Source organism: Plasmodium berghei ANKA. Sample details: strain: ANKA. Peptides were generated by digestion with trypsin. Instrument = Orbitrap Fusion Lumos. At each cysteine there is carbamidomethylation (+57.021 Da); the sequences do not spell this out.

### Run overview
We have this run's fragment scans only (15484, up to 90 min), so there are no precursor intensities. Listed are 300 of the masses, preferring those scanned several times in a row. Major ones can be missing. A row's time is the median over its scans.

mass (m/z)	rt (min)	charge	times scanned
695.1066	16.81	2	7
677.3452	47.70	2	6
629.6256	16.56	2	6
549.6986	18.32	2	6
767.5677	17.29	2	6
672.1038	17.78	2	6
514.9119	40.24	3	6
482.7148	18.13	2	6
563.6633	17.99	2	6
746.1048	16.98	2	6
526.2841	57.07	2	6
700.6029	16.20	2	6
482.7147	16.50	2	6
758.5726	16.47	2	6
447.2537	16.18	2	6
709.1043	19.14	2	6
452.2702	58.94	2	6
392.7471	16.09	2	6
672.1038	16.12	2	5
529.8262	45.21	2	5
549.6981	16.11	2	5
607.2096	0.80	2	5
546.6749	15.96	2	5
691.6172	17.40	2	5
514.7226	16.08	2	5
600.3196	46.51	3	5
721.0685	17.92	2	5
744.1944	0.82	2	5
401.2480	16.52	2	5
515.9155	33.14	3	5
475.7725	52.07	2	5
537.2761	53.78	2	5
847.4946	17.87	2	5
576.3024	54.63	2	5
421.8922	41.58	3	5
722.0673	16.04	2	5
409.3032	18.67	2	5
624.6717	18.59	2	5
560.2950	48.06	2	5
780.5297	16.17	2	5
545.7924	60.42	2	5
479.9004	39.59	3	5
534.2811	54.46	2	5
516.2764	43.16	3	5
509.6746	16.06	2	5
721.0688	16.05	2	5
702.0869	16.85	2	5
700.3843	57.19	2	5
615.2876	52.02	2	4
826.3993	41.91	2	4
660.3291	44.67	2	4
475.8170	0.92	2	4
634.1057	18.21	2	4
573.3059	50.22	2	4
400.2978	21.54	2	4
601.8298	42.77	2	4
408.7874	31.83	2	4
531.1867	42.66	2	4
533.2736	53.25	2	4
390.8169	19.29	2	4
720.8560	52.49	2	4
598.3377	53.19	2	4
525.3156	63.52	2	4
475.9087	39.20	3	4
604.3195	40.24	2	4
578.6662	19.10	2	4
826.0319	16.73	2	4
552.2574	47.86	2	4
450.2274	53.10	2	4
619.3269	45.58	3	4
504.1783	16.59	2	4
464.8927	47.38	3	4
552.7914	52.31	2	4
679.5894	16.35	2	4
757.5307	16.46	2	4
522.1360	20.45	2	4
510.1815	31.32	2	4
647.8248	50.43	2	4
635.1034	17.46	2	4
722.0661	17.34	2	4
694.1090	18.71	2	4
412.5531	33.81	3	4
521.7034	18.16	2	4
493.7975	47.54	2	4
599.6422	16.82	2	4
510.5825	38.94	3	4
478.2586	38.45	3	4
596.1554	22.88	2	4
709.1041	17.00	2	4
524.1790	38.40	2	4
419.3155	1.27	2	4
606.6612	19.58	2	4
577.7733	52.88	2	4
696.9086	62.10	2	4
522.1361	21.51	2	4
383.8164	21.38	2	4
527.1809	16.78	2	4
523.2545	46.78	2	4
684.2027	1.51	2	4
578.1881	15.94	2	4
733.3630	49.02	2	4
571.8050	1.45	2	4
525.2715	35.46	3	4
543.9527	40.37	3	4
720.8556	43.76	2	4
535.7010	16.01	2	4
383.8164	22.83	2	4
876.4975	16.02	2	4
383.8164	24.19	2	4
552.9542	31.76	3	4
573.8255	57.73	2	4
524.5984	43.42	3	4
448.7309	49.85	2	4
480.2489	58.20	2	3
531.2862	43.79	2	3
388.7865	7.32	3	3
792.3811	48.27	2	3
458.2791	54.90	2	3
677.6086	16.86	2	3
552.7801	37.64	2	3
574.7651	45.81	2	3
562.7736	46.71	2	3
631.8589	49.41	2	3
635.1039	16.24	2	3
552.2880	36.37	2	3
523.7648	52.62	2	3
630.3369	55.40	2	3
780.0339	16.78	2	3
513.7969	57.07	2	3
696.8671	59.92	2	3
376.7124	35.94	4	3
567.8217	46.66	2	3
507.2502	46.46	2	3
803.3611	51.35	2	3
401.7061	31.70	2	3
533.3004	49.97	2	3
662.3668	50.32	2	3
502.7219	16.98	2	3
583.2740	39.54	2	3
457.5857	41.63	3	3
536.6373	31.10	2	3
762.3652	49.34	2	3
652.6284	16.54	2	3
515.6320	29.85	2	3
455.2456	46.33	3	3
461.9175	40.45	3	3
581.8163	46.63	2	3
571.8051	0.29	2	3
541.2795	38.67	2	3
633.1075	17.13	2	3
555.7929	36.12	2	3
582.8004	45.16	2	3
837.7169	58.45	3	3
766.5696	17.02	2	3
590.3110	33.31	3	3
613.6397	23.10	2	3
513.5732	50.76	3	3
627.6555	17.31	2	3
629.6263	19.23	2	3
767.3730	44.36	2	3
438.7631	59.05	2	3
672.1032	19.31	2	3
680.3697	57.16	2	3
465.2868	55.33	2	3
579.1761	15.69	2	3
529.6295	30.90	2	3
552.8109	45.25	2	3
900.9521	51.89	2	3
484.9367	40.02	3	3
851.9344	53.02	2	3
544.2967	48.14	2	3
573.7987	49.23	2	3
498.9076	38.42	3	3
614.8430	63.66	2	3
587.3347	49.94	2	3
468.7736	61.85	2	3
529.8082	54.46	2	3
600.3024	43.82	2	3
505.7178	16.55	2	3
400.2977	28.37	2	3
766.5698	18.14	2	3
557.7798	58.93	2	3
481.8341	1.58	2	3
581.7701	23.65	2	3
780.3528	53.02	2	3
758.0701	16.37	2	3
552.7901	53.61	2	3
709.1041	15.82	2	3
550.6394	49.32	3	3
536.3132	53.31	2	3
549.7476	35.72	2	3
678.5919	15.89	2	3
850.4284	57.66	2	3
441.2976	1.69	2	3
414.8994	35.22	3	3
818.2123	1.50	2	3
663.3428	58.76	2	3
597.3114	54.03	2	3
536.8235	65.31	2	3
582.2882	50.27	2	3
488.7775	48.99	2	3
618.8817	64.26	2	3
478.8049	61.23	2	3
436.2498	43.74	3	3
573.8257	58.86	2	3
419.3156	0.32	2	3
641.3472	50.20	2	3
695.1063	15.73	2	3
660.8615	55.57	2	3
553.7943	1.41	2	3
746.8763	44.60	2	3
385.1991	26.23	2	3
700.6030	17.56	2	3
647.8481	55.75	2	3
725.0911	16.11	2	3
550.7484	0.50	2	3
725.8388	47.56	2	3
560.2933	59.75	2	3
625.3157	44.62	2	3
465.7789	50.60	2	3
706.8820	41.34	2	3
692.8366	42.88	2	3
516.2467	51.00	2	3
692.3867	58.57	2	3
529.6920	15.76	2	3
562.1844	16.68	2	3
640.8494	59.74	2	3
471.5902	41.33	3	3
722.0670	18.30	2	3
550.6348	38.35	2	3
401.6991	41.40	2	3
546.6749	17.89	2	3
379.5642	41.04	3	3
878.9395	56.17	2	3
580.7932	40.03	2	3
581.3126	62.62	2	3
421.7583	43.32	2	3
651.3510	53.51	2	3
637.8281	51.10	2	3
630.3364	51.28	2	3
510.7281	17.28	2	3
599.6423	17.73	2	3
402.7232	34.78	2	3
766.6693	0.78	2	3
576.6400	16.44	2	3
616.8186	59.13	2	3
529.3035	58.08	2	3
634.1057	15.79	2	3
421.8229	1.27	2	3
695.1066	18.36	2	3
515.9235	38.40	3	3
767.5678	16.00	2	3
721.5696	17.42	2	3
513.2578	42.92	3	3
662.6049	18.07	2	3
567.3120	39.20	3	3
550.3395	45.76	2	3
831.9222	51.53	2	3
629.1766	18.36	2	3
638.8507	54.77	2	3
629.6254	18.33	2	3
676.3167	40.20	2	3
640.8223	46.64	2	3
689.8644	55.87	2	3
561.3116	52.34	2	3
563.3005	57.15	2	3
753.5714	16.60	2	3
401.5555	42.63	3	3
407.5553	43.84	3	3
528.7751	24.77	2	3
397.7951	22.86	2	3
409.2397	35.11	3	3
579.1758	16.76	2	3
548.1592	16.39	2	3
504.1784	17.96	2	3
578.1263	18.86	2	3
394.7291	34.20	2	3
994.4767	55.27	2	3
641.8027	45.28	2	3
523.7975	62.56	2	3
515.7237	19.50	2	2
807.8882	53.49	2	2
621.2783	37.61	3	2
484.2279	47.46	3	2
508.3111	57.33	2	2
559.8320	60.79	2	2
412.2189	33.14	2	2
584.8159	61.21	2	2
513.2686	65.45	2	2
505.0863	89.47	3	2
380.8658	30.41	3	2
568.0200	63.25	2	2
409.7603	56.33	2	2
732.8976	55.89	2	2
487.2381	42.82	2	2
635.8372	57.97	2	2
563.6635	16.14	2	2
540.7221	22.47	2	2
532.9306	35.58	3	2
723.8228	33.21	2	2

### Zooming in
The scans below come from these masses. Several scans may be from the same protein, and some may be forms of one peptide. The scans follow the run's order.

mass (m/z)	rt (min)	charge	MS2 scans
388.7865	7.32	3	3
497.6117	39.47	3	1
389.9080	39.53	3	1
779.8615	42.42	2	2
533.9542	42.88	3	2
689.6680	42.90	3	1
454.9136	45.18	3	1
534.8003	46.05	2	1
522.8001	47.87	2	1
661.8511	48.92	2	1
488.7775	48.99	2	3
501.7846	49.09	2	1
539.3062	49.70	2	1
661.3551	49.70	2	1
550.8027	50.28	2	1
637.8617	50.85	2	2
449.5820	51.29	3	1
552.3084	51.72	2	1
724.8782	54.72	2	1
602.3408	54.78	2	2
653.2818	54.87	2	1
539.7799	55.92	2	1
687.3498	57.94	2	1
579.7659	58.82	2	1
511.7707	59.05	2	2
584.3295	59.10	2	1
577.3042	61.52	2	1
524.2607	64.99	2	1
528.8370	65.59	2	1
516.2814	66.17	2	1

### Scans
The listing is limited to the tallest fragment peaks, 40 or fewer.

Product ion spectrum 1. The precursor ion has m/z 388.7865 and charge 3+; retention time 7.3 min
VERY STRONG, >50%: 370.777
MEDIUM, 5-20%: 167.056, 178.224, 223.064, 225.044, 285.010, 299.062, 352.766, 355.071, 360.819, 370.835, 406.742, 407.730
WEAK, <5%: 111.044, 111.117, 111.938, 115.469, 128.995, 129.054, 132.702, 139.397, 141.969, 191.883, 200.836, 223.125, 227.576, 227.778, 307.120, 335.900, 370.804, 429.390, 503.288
Call: unidentified

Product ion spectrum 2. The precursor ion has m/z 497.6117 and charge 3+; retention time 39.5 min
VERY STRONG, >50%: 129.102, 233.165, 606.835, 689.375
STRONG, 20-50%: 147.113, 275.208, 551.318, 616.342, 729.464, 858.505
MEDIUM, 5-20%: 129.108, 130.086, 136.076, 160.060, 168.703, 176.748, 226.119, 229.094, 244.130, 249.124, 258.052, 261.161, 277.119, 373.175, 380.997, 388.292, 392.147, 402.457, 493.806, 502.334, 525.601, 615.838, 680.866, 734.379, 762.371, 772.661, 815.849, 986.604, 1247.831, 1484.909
Call: LFEDKEINNLKK (very strong, 99%)
Source protein: Sel1 repeat-containing protein, putative (PBANKA_0301900, A0A509ABY4)
Peaks accounted for:
129.102 → y1-H2O
130.086 → y1-NH3
147.113 → y1
229.094 → internal-NN
233.165 → a2
244.130 → internal-DK
249.124 → internal-FE-CO
261.161 → b2
275.208 → y2
277.119 → internal-FE
373.175 → b6-NH3++
388.292 → y3
392.147 → internal-FED
493.806 → y8++
502.334 → y4
551.318 → y9++
606.835 → y10-H2O++
615.838 → y10++
680.866 → y11-NH3++
689.375 → y11++
729.464 → y6
734.379 → a6
762.371 → b6
858.505 → y7
986.604 → y8

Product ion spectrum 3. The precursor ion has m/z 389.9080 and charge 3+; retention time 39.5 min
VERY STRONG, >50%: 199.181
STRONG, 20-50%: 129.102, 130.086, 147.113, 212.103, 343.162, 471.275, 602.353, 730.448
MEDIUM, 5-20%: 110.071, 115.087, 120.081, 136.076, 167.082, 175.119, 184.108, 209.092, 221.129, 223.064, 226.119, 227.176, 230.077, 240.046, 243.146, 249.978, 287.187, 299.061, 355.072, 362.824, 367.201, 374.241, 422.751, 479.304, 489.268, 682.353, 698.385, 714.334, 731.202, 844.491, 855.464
Call: IIPNKIDNIK (very strong, 99%)
Source protein: Sel1 repeat-containing protein, putative (PBANKA_0301900, A0A509ABY4)
Peaks accounted for:
129.102 → y1-H2O
130.086 → y1-NH3
147.113 → y1
184.108 → internal-PN-CO
199.181 → a2
212.103 → internal-PN
227.176 → b2
230.077 → internal-DN
243.146 → internal-NK
343.162 → internal-IDN
374.241 → y3
422.751 → y7++
471.275 → y8++
489.268 → y4
602.353 → y5
682.353 → internal-PNKIDN
730.448 → y6
844.491 → y7

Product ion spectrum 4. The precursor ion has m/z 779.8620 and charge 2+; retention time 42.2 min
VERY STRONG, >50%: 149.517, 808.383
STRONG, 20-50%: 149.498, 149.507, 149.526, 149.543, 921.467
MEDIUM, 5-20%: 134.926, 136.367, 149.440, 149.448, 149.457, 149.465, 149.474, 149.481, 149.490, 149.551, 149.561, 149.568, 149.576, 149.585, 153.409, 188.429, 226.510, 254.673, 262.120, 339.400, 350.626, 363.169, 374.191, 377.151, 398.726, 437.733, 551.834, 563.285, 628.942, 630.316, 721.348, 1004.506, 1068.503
Call: FNTQM[Oxidation]ISGSSDISR (strong, 90%)
Source protein: Protein transport protein SEC31, putative (PBANKA_0311000, A0A509ACF2)
Peaks accounted for:
262.120 → b2
363.169 → b3
721.348 → y7
808.383 → y8
921.467 → y9
1004.506 → y10-CH4SO
1068.503 → y10

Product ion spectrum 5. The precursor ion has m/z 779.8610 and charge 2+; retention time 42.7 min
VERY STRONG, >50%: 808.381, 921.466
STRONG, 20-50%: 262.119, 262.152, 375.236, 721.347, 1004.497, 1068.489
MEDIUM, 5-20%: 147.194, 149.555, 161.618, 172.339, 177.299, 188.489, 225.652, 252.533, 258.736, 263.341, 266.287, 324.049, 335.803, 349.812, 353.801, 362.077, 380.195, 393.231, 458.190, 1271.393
The same precursor as scan 4. The peaks in common include scan 4's b2, y7, y8 and y9.
Call: FNTQM[Oxidation]ISGSSDISR (very strong, 99%)
Source protein: Protein transport protein SEC31, putative (PBANKA_0311000, A0A509ACF2)
Peaks accounted for:
262.119 → b2
262.152 → y2
375.236 → y3
721.347 → y7
808.381 → y8
921.466 → y9
1004.497 → y10-CH4SO

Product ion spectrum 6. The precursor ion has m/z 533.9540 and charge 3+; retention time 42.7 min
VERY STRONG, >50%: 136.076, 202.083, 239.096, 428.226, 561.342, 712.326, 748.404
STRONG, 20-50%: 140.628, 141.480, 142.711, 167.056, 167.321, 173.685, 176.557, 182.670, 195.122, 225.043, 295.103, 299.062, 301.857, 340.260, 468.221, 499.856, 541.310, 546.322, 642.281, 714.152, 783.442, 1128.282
Call: NSNYPIKEIIGHSK (strong, 90%)
Source protein: Protein transport protein SEC31, putative (PBANKA_0311000, A0A509ACF2)
Peaks accounted for:
136.076 → imm(Y)
202.083 → b2
428.226 → y4
541.310 → y5
561.342 → y10++
783.442 → y7

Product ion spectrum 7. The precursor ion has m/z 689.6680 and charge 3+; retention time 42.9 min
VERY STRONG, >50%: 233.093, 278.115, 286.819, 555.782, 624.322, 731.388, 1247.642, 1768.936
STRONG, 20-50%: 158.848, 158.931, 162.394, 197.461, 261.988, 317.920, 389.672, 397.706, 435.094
Call: YNNSNNITNTSIHGIYNK (weak, 60%)
Source protein: Protein transport protein SEC31, putative (PBANKA_0311000, A0A509ACF2), if the peptide is right
Peaks accounted for:
278.115 → b2
624.322 → y11++
731.388 → y6
1247.642 → y11

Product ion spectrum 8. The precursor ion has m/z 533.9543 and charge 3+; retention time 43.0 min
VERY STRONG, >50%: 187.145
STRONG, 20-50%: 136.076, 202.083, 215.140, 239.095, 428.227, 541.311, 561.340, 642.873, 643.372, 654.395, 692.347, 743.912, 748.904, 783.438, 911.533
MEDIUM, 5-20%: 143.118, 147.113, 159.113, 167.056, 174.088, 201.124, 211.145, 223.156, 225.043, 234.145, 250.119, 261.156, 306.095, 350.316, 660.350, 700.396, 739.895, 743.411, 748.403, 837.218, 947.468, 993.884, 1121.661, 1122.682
The same precursor as scan 6 and at about the same time. The peaks in common include scan 6's b2, y4, y5, y7 and y10++.
Call: NSNYPIKEIIGHSK (very strong, 99%)
Source protein: Protein transport protein SEC31, putative (PBANKA_0311000, A0A509ACF2)
Peaks accounted for:
136.076 → imm(Y)
147.113 → y1
174.088 → a2
202.083 → b2
211.145 → internal-PI
234.145 → y2
428.227 → y4
541.311 → y5
561.340 → y10++
642.873 → y11++
643.372 → y11++ M+1
654.395 → y6
743.411 → y13++
743.912 → y13++ M+1
783.438 → y7
911.533 → y8
1121.661 → y10

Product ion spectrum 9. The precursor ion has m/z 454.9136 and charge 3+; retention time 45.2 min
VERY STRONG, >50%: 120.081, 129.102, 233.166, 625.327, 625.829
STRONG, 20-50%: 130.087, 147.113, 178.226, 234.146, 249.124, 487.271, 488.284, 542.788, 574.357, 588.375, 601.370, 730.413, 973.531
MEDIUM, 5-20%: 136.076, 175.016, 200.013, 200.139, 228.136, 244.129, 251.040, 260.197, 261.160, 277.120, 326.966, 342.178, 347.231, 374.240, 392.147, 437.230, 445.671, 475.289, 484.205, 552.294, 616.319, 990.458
Compared with scan 2, the neutral mass is about 128.09 Da lighter. Recurring here: that scan's b2 and y1. Moved by the same mass, divided by the ion's charge: that scan's y3 to 260.197 (y2 here), y4 to 374.240 (y3 here), y6 to 601.370 (y5 here), y7 to 730.413 (y6 here), y9++ to 487.271 (y8++ here).
Call: LFEDKEINNLK (very strong, 99%)
Source protein: Sel1 repeat-containing protein, putative (PBANKA_0301900, A0A509ABY4)
Peaks accounted for:
120.081 → imm(F)
129.102 → y1-H2O
130.087 → y1-NH3
147.113 → y1
200.139 → internal-IN-CO
228.136 → internal-IN
233.166 → a2
244.129 → internal-DK
249.124 → internal-FE-CO
260.197 → y2
261.160 → b2
277.120 → internal-FE
342.178 → internal-INN
374.240 → y3
392.147 → internal-FED
487.271 → y8++
488.284 → y4
542.788 → y9-H2O++
601.370 → y5
616.319 → y10-H2O++
625.327 → y10++
625.829 → y10++ M+1
730.413 → y6
973.531 → y8

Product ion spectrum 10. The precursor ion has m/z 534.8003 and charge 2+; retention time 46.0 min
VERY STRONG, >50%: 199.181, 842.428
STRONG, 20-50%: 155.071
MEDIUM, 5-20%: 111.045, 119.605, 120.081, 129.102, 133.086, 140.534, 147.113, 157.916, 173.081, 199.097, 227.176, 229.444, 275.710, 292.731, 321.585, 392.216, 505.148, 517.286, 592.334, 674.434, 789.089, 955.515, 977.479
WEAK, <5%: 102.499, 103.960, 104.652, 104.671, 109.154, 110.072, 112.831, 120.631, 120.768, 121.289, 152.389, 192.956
Call: IISYSLGSTK (very strong, 99%)
Source protein: Sel1 repeat-containing protein, putative (PBANKA_0301900, A0A509ABY4)
Peaks accounted for:
129.102 → y1-H2O
147.113 → y1
199.181 → a2
227.176 → b2
392.216 → y4
592.334 → y6
842.428 → y8
955.515 → y9

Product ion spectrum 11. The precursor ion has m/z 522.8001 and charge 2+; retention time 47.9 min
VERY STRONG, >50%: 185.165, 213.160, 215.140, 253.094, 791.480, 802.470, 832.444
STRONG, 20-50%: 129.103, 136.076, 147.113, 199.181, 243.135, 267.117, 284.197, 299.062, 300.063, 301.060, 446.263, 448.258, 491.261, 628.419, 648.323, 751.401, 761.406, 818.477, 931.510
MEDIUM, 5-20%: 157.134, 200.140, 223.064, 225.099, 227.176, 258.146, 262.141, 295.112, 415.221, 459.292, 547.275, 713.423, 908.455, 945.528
Call: VLAITGVEDK (very strong, 99%)
Source protein: Phospholipid-transporting ATPase, putative (PBANKA_1438300, A0A509B0P7)
Peaks accounted for:
129.103 → y1-H2O
147.113 → y1
185.165 → a2
213.160 → b2
258.146 → internal-TGV
262.141 → y2
284.197 → b3
547.275 → y5
648.323 → y6
761.406 → y7
832.444 → y8
945.528 → y9

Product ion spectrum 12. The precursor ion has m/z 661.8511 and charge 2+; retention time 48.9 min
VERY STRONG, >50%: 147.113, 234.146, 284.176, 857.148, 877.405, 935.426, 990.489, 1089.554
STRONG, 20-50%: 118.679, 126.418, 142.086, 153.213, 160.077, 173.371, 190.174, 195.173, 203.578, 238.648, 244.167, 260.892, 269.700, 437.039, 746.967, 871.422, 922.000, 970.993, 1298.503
Call: [Gln->pyro-Glu]-QVVHDSDIIVSK (strong, 90%)
Source protein: Phospholipid-transporting ATPase, putative (PBANKA_1438300, A0A509B0P7)
Peaks accounted for:
147.113 → y1
234.146 → y2
877.405 → b8
990.489 → b9
1089.554 → b10

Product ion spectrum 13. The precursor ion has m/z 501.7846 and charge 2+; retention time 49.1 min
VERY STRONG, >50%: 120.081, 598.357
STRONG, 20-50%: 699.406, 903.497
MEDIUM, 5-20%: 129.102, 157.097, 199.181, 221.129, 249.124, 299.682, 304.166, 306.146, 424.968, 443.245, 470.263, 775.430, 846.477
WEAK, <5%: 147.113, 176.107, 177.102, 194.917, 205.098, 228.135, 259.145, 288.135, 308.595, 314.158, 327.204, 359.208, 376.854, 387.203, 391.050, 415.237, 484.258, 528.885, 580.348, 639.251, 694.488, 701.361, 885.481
Call: VGFTPPSGIK (very strong, 99%)
Source protein: Protein transport protein SEC31, putative (PBANKA_0311000, A0A509ACF2)
Peaks accounted for:
120.081 → imm(F)
129.102 → a2
147.113 → y1
157.097 → b2
177.102 → internal-GF-CO
205.098 → internal-GF
221.129 → internal-FT-CO
249.124 → internal-FT
288.135 → internal-GFT-H2O
299.682 → y6++
304.166 → b3
306.146 → internal-GFT
387.203 → b4-H2O
443.245 → y9-H2O++
484.258 → b5-H2O
580.348 → y6-H2O
598.357 → y6
699.406 → y7
846.477 → y8
885.481 → y9-H2O
903.497 → y9

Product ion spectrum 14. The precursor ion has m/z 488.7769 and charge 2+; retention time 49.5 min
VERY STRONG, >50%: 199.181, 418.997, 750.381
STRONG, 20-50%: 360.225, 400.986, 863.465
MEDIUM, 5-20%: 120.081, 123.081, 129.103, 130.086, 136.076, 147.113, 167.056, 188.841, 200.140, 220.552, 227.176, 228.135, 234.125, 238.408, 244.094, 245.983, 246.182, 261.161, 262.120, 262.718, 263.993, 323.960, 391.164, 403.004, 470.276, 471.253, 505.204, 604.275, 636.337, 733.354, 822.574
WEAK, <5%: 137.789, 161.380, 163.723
Call: IINFENVK (very strong, 98%)
Source protein: Sel1 repeat-containing protein, putative (PBANKA_0301900, A0A509ABY4)
Peaks accounted for:
120.081 → imm(F)
129.103 → y1-H2O
130.086 → y1-NH3
147.113 → y1
199.181 → a2
200.140 → internal-IN-CO
227.176 → b2
228.135 → internal-IN
234.125 → internal-NF-CO
244.094 → internal-EN
246.182 → y2
262.120 → internal-NF
360.225 → y3
391.164 → internal-NFE
470.276 → b4-H2O
505.204 → internal-NFEN
636.337 → y5
733.354 → y6-NH3
750.381 → y6
863.465 → y7

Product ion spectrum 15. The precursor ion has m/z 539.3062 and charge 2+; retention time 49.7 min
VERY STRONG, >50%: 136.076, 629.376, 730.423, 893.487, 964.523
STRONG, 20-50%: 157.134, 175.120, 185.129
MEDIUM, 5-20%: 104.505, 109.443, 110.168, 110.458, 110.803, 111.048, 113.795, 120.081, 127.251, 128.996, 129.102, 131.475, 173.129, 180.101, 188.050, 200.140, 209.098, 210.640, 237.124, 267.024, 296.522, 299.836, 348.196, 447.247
Call: LAYTNNILR (very strong, 99%)
Source protein: Sel1 repeat-containing protein, putative (PBANKA_0301900, A0A509ABY4)
Peaks accounted for:
136.076 → imm(Y)
157.134 → a2
175.120 → y1
185.129 → b2
348.196 → b3
447.247 → y7++
629.376 → y5
730.423 → y6
893.487 → y7
964.523 → y8

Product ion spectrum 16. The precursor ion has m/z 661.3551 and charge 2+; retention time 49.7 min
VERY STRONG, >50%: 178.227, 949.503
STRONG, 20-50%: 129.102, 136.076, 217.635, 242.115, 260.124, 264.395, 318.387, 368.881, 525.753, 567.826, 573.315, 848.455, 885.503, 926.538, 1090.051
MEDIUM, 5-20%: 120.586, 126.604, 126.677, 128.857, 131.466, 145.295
Call: TGTLTENVM[Oxidation]VLK (strong, 90%)
Source protein: Phospholipid-transporting ATPase, putative (PBANKA_1438300, A0A509B0P7)
Peaks accounted for:
129.102 → y1-H2O
242.115 → b3-H2O
260.124 → b3
573.315 → y10-H2O++
848.455 → y7
885.503 → y8-CH4SO
949.503 → y8

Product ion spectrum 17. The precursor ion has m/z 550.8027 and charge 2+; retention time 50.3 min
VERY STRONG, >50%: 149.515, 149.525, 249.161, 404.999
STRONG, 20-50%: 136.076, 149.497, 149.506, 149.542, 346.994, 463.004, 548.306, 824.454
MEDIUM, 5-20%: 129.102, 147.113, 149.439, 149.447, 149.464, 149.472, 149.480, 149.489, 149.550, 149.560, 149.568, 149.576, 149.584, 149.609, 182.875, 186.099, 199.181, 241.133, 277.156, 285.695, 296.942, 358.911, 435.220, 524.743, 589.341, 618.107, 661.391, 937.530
Call: YIYIINSSK (very strong, 99%)
Source protein: Sel1 repeat-containing protein, putative (PBANKA_0301900, A0A509ABY4)
Peaks accounted for:
129.102 → y1-H2O
136.076 → imm(Y)
147.113 → y1
249.161 → a2
277.156 → b2
435.220 → y4
548.306 → y5
661.391 → y6
824.454 → y7
937.530 → y8

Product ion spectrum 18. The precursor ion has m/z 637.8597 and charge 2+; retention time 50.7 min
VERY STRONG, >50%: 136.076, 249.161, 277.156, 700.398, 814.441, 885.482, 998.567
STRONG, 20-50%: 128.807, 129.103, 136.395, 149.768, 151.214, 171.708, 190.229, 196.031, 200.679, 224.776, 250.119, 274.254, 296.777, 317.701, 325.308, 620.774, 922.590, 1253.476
Call: YLLANPQQSLK (strong, 90%)
Source protein: Protein disulfide-isomerase (PBANKA_0702800, A0A509AJZ7)
Peaks accounted for:
129.103 → y1-H2O
136.076 → imm(Y)
249.161 → a2
277.156 → b2
700.398 → y6
814.441 → y7
885.482 → y8
998.567 → y9

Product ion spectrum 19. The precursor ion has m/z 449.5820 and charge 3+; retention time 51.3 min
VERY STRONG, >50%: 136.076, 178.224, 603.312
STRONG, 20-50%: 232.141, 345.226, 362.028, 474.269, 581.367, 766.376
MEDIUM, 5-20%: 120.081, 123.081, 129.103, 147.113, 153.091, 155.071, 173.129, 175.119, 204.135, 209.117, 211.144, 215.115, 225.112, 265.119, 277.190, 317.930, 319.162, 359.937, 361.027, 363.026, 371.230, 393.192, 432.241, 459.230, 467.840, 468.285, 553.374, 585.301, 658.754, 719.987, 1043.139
Call: KLEPIYEELGR (very strong, 99%)
Source protein: Protein disulfide-isomerase (PBANKA_0702800, A0A509AJZ7)
Peaks accounted for:
136.076 → imm(Y)
175.119 → y1
211.144 → internal-PI
215.115 → y2-NH3
232.141 → y2
345.226 → y3
371.230 → b3
468.285 → b4
474.269 → y4
553.374 → a5
581.367 → b5
585.301 → y5-H2O
603.312 → y5
766.376 → y6

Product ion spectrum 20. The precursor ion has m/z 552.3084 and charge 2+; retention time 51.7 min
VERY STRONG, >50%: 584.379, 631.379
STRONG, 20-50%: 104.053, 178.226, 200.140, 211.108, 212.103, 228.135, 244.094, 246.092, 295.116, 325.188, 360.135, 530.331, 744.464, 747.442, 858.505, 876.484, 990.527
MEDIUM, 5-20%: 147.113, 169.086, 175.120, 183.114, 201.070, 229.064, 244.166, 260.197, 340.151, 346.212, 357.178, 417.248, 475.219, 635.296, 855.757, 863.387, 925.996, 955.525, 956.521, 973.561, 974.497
Call: INEYPNILK (very strong, 99%)
Source protein: Sel1 repeat-containing protein, putative (PBANKA_0301900, A0A509ABY4)
Peaks accounted for:
147.113 → y1
200.140 → a2
211.108 → b2-NH3
228.135 → b2
244.166 → y4++
260.197 → y2
325.188 → internal-PNI
340.151 → b3-NH3
357.178 → b3
584.379 → y5
747.442 → y6
876.484 → y7
990.527 → y8
Probable second peptide in the scan: MNNITILER (2+), giving y1 175.120, b2 246.092, b3 360.135, y3 417.248, y4 530.331, y5 631.379, y6 744.464, y7 858.505

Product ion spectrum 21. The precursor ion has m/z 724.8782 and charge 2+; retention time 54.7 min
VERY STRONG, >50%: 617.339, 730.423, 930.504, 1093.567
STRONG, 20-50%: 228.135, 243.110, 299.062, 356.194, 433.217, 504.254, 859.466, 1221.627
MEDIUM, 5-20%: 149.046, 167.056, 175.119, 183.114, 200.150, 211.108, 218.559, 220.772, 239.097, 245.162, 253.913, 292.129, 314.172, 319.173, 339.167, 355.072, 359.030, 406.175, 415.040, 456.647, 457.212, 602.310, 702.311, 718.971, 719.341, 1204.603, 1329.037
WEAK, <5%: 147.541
Call: INQYAELLANSGR (very strong, 99%)
Source protein: Protein transport protein SEC31, putative (PBANKA_0311000, A0A509ACF2)
Peaks accounted for:
175.119 → y1
211.108 → b2-NH3
228.135 → b2
243.110 → internal-NQ
292.129 → internal-QY
314.172 → internal-AEL
319.173 → y3
339.167 → b3-NH3
356.194 → b3
406.175 → internal-NQY
433.217 → y4
504.254 → y5
602.310 → y11-H2O++
617.339 → y6
702.311 → b6-NH3
719.341 → b6
730.423 → y7
859.466 → y8
930.504 → y9
1093.567 → y10
1204.603 → y11-NH3
1221.627 → y11

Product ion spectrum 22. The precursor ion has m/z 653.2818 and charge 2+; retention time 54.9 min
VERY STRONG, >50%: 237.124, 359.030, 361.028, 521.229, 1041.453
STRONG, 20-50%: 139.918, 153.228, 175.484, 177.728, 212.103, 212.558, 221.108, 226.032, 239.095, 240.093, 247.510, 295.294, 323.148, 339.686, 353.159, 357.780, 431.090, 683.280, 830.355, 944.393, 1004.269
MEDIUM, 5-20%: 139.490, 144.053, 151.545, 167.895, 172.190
Call: TYPNFFCDNK (strong, 90%)
Source protein: Phospholipid-transporting ATPase, putative (PBANKA_1438300, A0A509B0P7)
Peaks accounted for:
237.124 → a2
521.229 → y8++
683.280 → y5
830.355 → y6
944.393 → y7
1041.453 → y8

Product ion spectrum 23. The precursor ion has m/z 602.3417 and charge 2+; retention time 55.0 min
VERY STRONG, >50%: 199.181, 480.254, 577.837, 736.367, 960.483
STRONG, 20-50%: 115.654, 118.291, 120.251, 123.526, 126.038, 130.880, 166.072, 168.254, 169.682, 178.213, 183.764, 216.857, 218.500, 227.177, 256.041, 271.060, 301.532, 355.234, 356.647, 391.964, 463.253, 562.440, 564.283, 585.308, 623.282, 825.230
Call: ILQLLCTSQK (very strong, 99%)
Source protein: Protein transport protein SEC31, putative (PBANKA_0311000, A0A509ACF2)
Peaks accounted for:
199.181 → a2
227.177 → b2
355.234 → b3
463.253 → y4
480.254 → y8-H2O++
623.282 → y5
736.367 → y6
960.483 → y8-NH3

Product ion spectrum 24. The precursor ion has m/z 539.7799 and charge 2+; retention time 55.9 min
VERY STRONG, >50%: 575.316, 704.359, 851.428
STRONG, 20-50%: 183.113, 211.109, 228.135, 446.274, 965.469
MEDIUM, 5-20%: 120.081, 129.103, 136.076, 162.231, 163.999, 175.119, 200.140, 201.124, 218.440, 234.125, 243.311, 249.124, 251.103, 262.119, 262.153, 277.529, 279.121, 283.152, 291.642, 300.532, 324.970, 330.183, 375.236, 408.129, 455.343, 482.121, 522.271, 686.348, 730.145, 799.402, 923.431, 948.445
Call: LNFEEALSR (very strong, 99%)
Source protein: Protein transport protein SEC31, putative (PBANKA_0311000, A0A509ACF2)
Peaks accounted for:
120.081 → imm(F)
175.119 → y1
183.113 → internal-LS-H2O
200.140 → a2
201.124 → internal-LS
211.109 → b2-NH3
228.135 → b2
234.125 → internal-NF-CO
262.119 → internal-NF
262.153 → y2
375.236 → y3
446.274 → y4
575.316 → y5
686.348 → y6-H2O
704.359 → y6
799.402 → b7-H2O
851.428 → y7
948.445 → y8-NH3
965.469 → y8

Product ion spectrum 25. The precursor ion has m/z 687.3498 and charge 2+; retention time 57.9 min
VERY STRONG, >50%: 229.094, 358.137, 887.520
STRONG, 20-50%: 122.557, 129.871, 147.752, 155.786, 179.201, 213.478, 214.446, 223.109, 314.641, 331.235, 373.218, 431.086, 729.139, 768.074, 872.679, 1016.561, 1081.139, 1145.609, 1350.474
Call: NNEESIENLLAK (strong, 90%)
Source protein: Sel1 repeat-containing protein, putative (PBANKA_0301900, A0A509ABY4)
Peaks accounted for:
229.094 → b2
331.235 → y3
358.137 → b3
887.520 → y8
1016.561 → y9
1145.609 → y10

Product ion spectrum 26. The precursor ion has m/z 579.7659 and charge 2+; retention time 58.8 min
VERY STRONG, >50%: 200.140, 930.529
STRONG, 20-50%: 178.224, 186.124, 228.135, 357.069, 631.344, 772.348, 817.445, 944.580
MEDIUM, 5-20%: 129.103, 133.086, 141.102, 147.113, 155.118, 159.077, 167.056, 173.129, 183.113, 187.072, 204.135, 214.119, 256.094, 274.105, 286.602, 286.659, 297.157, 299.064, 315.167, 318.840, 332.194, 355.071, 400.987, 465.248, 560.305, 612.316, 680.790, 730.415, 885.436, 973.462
Call: DASICFGFGGK (very strong, 99%)
Source protein: Protein transport protein SEC31, putative (PBANKA_0311000, A0A509ACF2)
Peaks accounted for:
129.103 → y1-H2O
147.113 → y1
159.077 → a2
186.124 → y2-H2O
187.072 → b2
204.135 → y2
256.094 → b3-H2O
274.105 → b3
465.248 → y5
612.316 → y6
772.348 → y7
885.436 → y8

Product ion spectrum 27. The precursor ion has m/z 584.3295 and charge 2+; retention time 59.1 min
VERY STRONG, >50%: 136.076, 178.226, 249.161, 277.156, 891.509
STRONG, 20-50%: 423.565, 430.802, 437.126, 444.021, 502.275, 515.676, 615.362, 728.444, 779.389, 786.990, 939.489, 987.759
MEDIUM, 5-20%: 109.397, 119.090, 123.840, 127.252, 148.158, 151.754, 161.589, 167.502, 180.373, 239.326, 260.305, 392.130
Call: IYYILNVNR (very strong, 99%)
Source protein: Phospholipid-transporting ATPase, putative (PBANKA_1438300, A0A509B0P7)
Peaks accounted for:
136.076 → imm(Y)
249.161 → a2
277.156 → b2
502.275 → y4
615.362 → y5
728.444 → y6
891.509 → y7

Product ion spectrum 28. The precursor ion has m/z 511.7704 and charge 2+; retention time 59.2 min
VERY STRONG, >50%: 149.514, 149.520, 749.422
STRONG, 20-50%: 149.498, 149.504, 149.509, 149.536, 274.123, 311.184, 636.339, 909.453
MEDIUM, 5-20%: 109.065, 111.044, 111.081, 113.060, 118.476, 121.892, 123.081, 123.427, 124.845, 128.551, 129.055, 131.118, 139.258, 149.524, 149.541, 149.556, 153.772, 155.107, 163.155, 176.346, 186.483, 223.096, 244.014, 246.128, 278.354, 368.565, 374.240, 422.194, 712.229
Call: ICLFDNIK (strong, 95%)
Source protein: Protein transport protein SEC31, putative (PBANKA_0311000, A0A509ACF2)
Peaks accounted for:
246.128 → a2
274.123 → b2
374.240 → y3
636.339 → y5
749.422 → y6
909.453 → y7

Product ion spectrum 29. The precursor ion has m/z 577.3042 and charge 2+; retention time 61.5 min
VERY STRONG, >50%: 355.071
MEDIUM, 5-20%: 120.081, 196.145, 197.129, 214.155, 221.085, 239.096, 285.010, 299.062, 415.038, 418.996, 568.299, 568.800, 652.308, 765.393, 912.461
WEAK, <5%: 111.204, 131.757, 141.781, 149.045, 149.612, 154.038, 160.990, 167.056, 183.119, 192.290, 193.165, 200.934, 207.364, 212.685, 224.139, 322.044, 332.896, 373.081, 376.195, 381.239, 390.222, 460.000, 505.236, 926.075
Call: QIFLFESNR (very strong, 99%)
Source protein: Uncharacterized protein (PBANKA_0311600, A0A509AEZ1)
Peaks accounted for:
120.081 → imm(F)
214.155 → a2
224.139 → b2-H2O
376.195 → y3
505.236 → y4
568.299 → prec-H2O++
568.800 → prec-H2O++ M+1
652.308 → y5
765.393 → y6
912.461 → y7

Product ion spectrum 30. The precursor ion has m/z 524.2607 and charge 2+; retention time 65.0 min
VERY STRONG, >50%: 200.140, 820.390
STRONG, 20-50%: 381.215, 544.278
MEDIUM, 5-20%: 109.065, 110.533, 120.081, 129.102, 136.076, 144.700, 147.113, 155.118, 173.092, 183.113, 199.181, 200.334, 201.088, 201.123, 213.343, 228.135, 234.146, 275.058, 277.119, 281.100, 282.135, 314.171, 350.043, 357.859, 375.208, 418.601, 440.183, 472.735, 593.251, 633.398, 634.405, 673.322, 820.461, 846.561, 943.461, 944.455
Call: NLFEYFSK (very strong, 99%)
Source protein: Sel1 repeat-containing protein, putative (PBANKA_0301900, A0A509ABY4)
Peaks accounted for:
120.081 → imm(F)
129.102 → y1-H2O
136.076 → imm(Y)
147.113 → y1
200.140 → a2
228.135 → b2
234.146 → y2
277.119 → internal-FE
375.208 → b3
381.215 → y3
440.183 → internal-FEY
544.278 → y4
673.322 → y5
820.390 → y6

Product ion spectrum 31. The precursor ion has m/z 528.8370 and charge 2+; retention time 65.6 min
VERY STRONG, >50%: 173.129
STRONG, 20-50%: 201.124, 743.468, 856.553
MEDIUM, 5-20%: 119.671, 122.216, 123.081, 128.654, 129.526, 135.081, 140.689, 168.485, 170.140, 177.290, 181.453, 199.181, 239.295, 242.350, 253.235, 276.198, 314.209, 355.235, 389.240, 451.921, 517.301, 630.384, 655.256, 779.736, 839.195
Call: SILLIQLEK (very strong, 99%)
Source protein: Uncharacterized protein (PBANKA_0311600, A0A509AEZ1)
Peaks accounted for:
173.129 → a2
201.124 → b2
314.209 → b3
355.235 → internal-LIQ
389.240 → y3
517.301 → y4
630.384 → y5
743.468 → y6
856.553 → y7

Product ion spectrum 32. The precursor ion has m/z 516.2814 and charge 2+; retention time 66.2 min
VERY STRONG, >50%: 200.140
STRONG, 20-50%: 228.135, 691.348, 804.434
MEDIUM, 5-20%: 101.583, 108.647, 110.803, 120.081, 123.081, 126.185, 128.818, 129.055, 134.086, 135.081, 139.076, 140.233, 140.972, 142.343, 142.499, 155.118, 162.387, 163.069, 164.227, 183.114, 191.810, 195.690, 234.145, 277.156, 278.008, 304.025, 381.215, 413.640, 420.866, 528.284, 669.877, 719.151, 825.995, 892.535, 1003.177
Call: NIIYFFSK (very strong, 99%)
Source protein: Sel1 repeat-containing protein, putative (PBANKA_0301900, A0A509ABY4)
Peaks accounted for:
120.081 → imm(F)
200.140 → a2
228.135 → b2
234.145 → y2
277.156 → internal-IY
381.215 → y3
528.284 → y4
691.348 → y5
804.434 → y6

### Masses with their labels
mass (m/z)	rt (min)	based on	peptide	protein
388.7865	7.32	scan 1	unknown	-
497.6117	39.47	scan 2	LFEDKEINNLKK	Sel1 repeat-containing protein, putative (A0A509ABY4)
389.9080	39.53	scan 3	IIPNKIDNIK	Sel1 repeat-containing protein, putative (A0A509ABY4)
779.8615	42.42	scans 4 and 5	FNTQM[Oxidation]ISGSSDISR	Protein transport protein SEC31, putative (A0A509ACF2)
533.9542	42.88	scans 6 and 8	NSNYPIKEIIGHSK	Protein transport protein SEC31, putative (A0A509ACF2)
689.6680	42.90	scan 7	YNNSNNITNTSIHGIYNK (uncertain)	Protein transport protein SEC31, putative (A0A509ACF2), if the peptide is right
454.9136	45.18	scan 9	LFEDKEINNLK	Sel1 repeat-containing protein, putative (A0A509ABY4)
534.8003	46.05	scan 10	IISYSLGSTK	Sel1 repeat-containing protein, putative (A0A509ABY4)
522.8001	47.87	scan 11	VLAITGVEDK	Phospholipid-transporting ATPase, putative (A0A509B0P7)
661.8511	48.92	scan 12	[Gln->pyro-Glu]-QVVHDSDIIVSK	Phospholipid-transporting ATPase, putative (A0A509B0P7)
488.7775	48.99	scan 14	IINFENVK	Sel1 repeat-containing protein, putative (A0A509ABY4)
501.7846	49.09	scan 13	VGFTPPSGIK	Protein transport protein SEC31, putative (A0A509ACF2)
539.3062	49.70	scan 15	LAYTNNILR	Sel1 repeat-containing protein, putative (A0A509ABY4)
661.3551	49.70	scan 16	TGTLTENVM[Oxidation]VLK	Phospholipid-transporting ATPase, putative (A0A509B0P7)
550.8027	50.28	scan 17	YIYIINSSK	Sel1 repeat-containing protein, putative (A0A509ABY4)
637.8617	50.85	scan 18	YLLANPQQSLK	Protein disulfide-isomerase (A0A509AJZ7)
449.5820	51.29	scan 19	KLEPIYEELGR	Protein disulfide-isomerase (A0A509AJZ7)
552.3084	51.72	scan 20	INEYPNILK	Sel1 repeat-containing protein, putative (A0A509ABY4)
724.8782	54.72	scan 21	INQYAELLANSGR	Protein transport protein SEC31, putative (A0A509ACF2)
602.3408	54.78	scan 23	ILQLLCTSQK	Protein transport protein SEC31, putative (A0A509ACF2)
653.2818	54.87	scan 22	TYPNFFCDNK	Phospholipid-transporting ATPase, putative (A0A509B0P7)
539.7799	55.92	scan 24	LNFEEALSR	Protein transport protein SEC31, putative (A0A509ACF2)
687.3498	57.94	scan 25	NNEESIENLLAK	Sel1 repeat-containing protein, putative (A0A509ABY4)
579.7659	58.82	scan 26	DASICFGFGGK	Protein transport protein SEC31, putative (A0A509ACF2)
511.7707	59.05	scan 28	ICLFDNIK	Protein transport protein SEC31, putative (A0A509ACF2)
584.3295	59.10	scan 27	IYYILNVNR	Phospholipid-transporting ATPase, putative (A0A509B0P7)
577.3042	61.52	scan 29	QIFLFESNR	Uncharacterized protein (A0A509AEZ1)
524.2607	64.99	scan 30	NLFEYFSK	Sel1 repeat-containing protein, putative (A0A509ABY4)
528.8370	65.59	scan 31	SILLIQLEK	Uncharacterized protein (A0A509AEZ1)
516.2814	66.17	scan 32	NIIYFFSK	Sel1 repeat-containing protein, putative (A0A509ABY4)

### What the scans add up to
- Scans 2, 3, 9, 10, 14, 15, 17, 20, 25, 30 and 32: 11 peptides of Sel1 repeat-containing protein, putative (PBANKA_0301900, A0A509ABY4). These scans cover residues 251-259, 780-789, 792-801, 808-816, 905-912, 1147-1158, 1426-1434, 1501-1512 and 1705-1720 of its 1796 residues.
- Scans 4, 5, 6, 8, 13, 21, 23, 24, 26 and 28: 8 peptides of Protein transport protein SEC31, putative (PBANKA_0311000, A0A509ACF2). These scans cover residues 64-72, 276-289, 379-397, 498-507, 875-887, 1005-1018 and 1224-1233 of its 1388 residues. Scan 7 may belong here too.
- Scans 11, 12, 16, 22 and 27: 5 peptides of Phospholipid-transporting ATPase, putative (PBANKA_1438300, A0A509B0P7). These scans cover residues 54-63, 707-718, 1003-1011, 1199-1208 and 1366-1377 of its 1603 residues.
- Scans 18 and 19: 2 peptides of Protein disulfide-isomerase (PBANKA_0702800, A0A509AJZ7). These scans cover residues 310-320 and 388-398 of its 482 residues.
- Scans 29 and 31: 2 peptides of Uncharacterized protein (PBANKA_0311600, A0A509AEZ1). These scans cover residues 686-694 and 919-927 of its 1205 residues.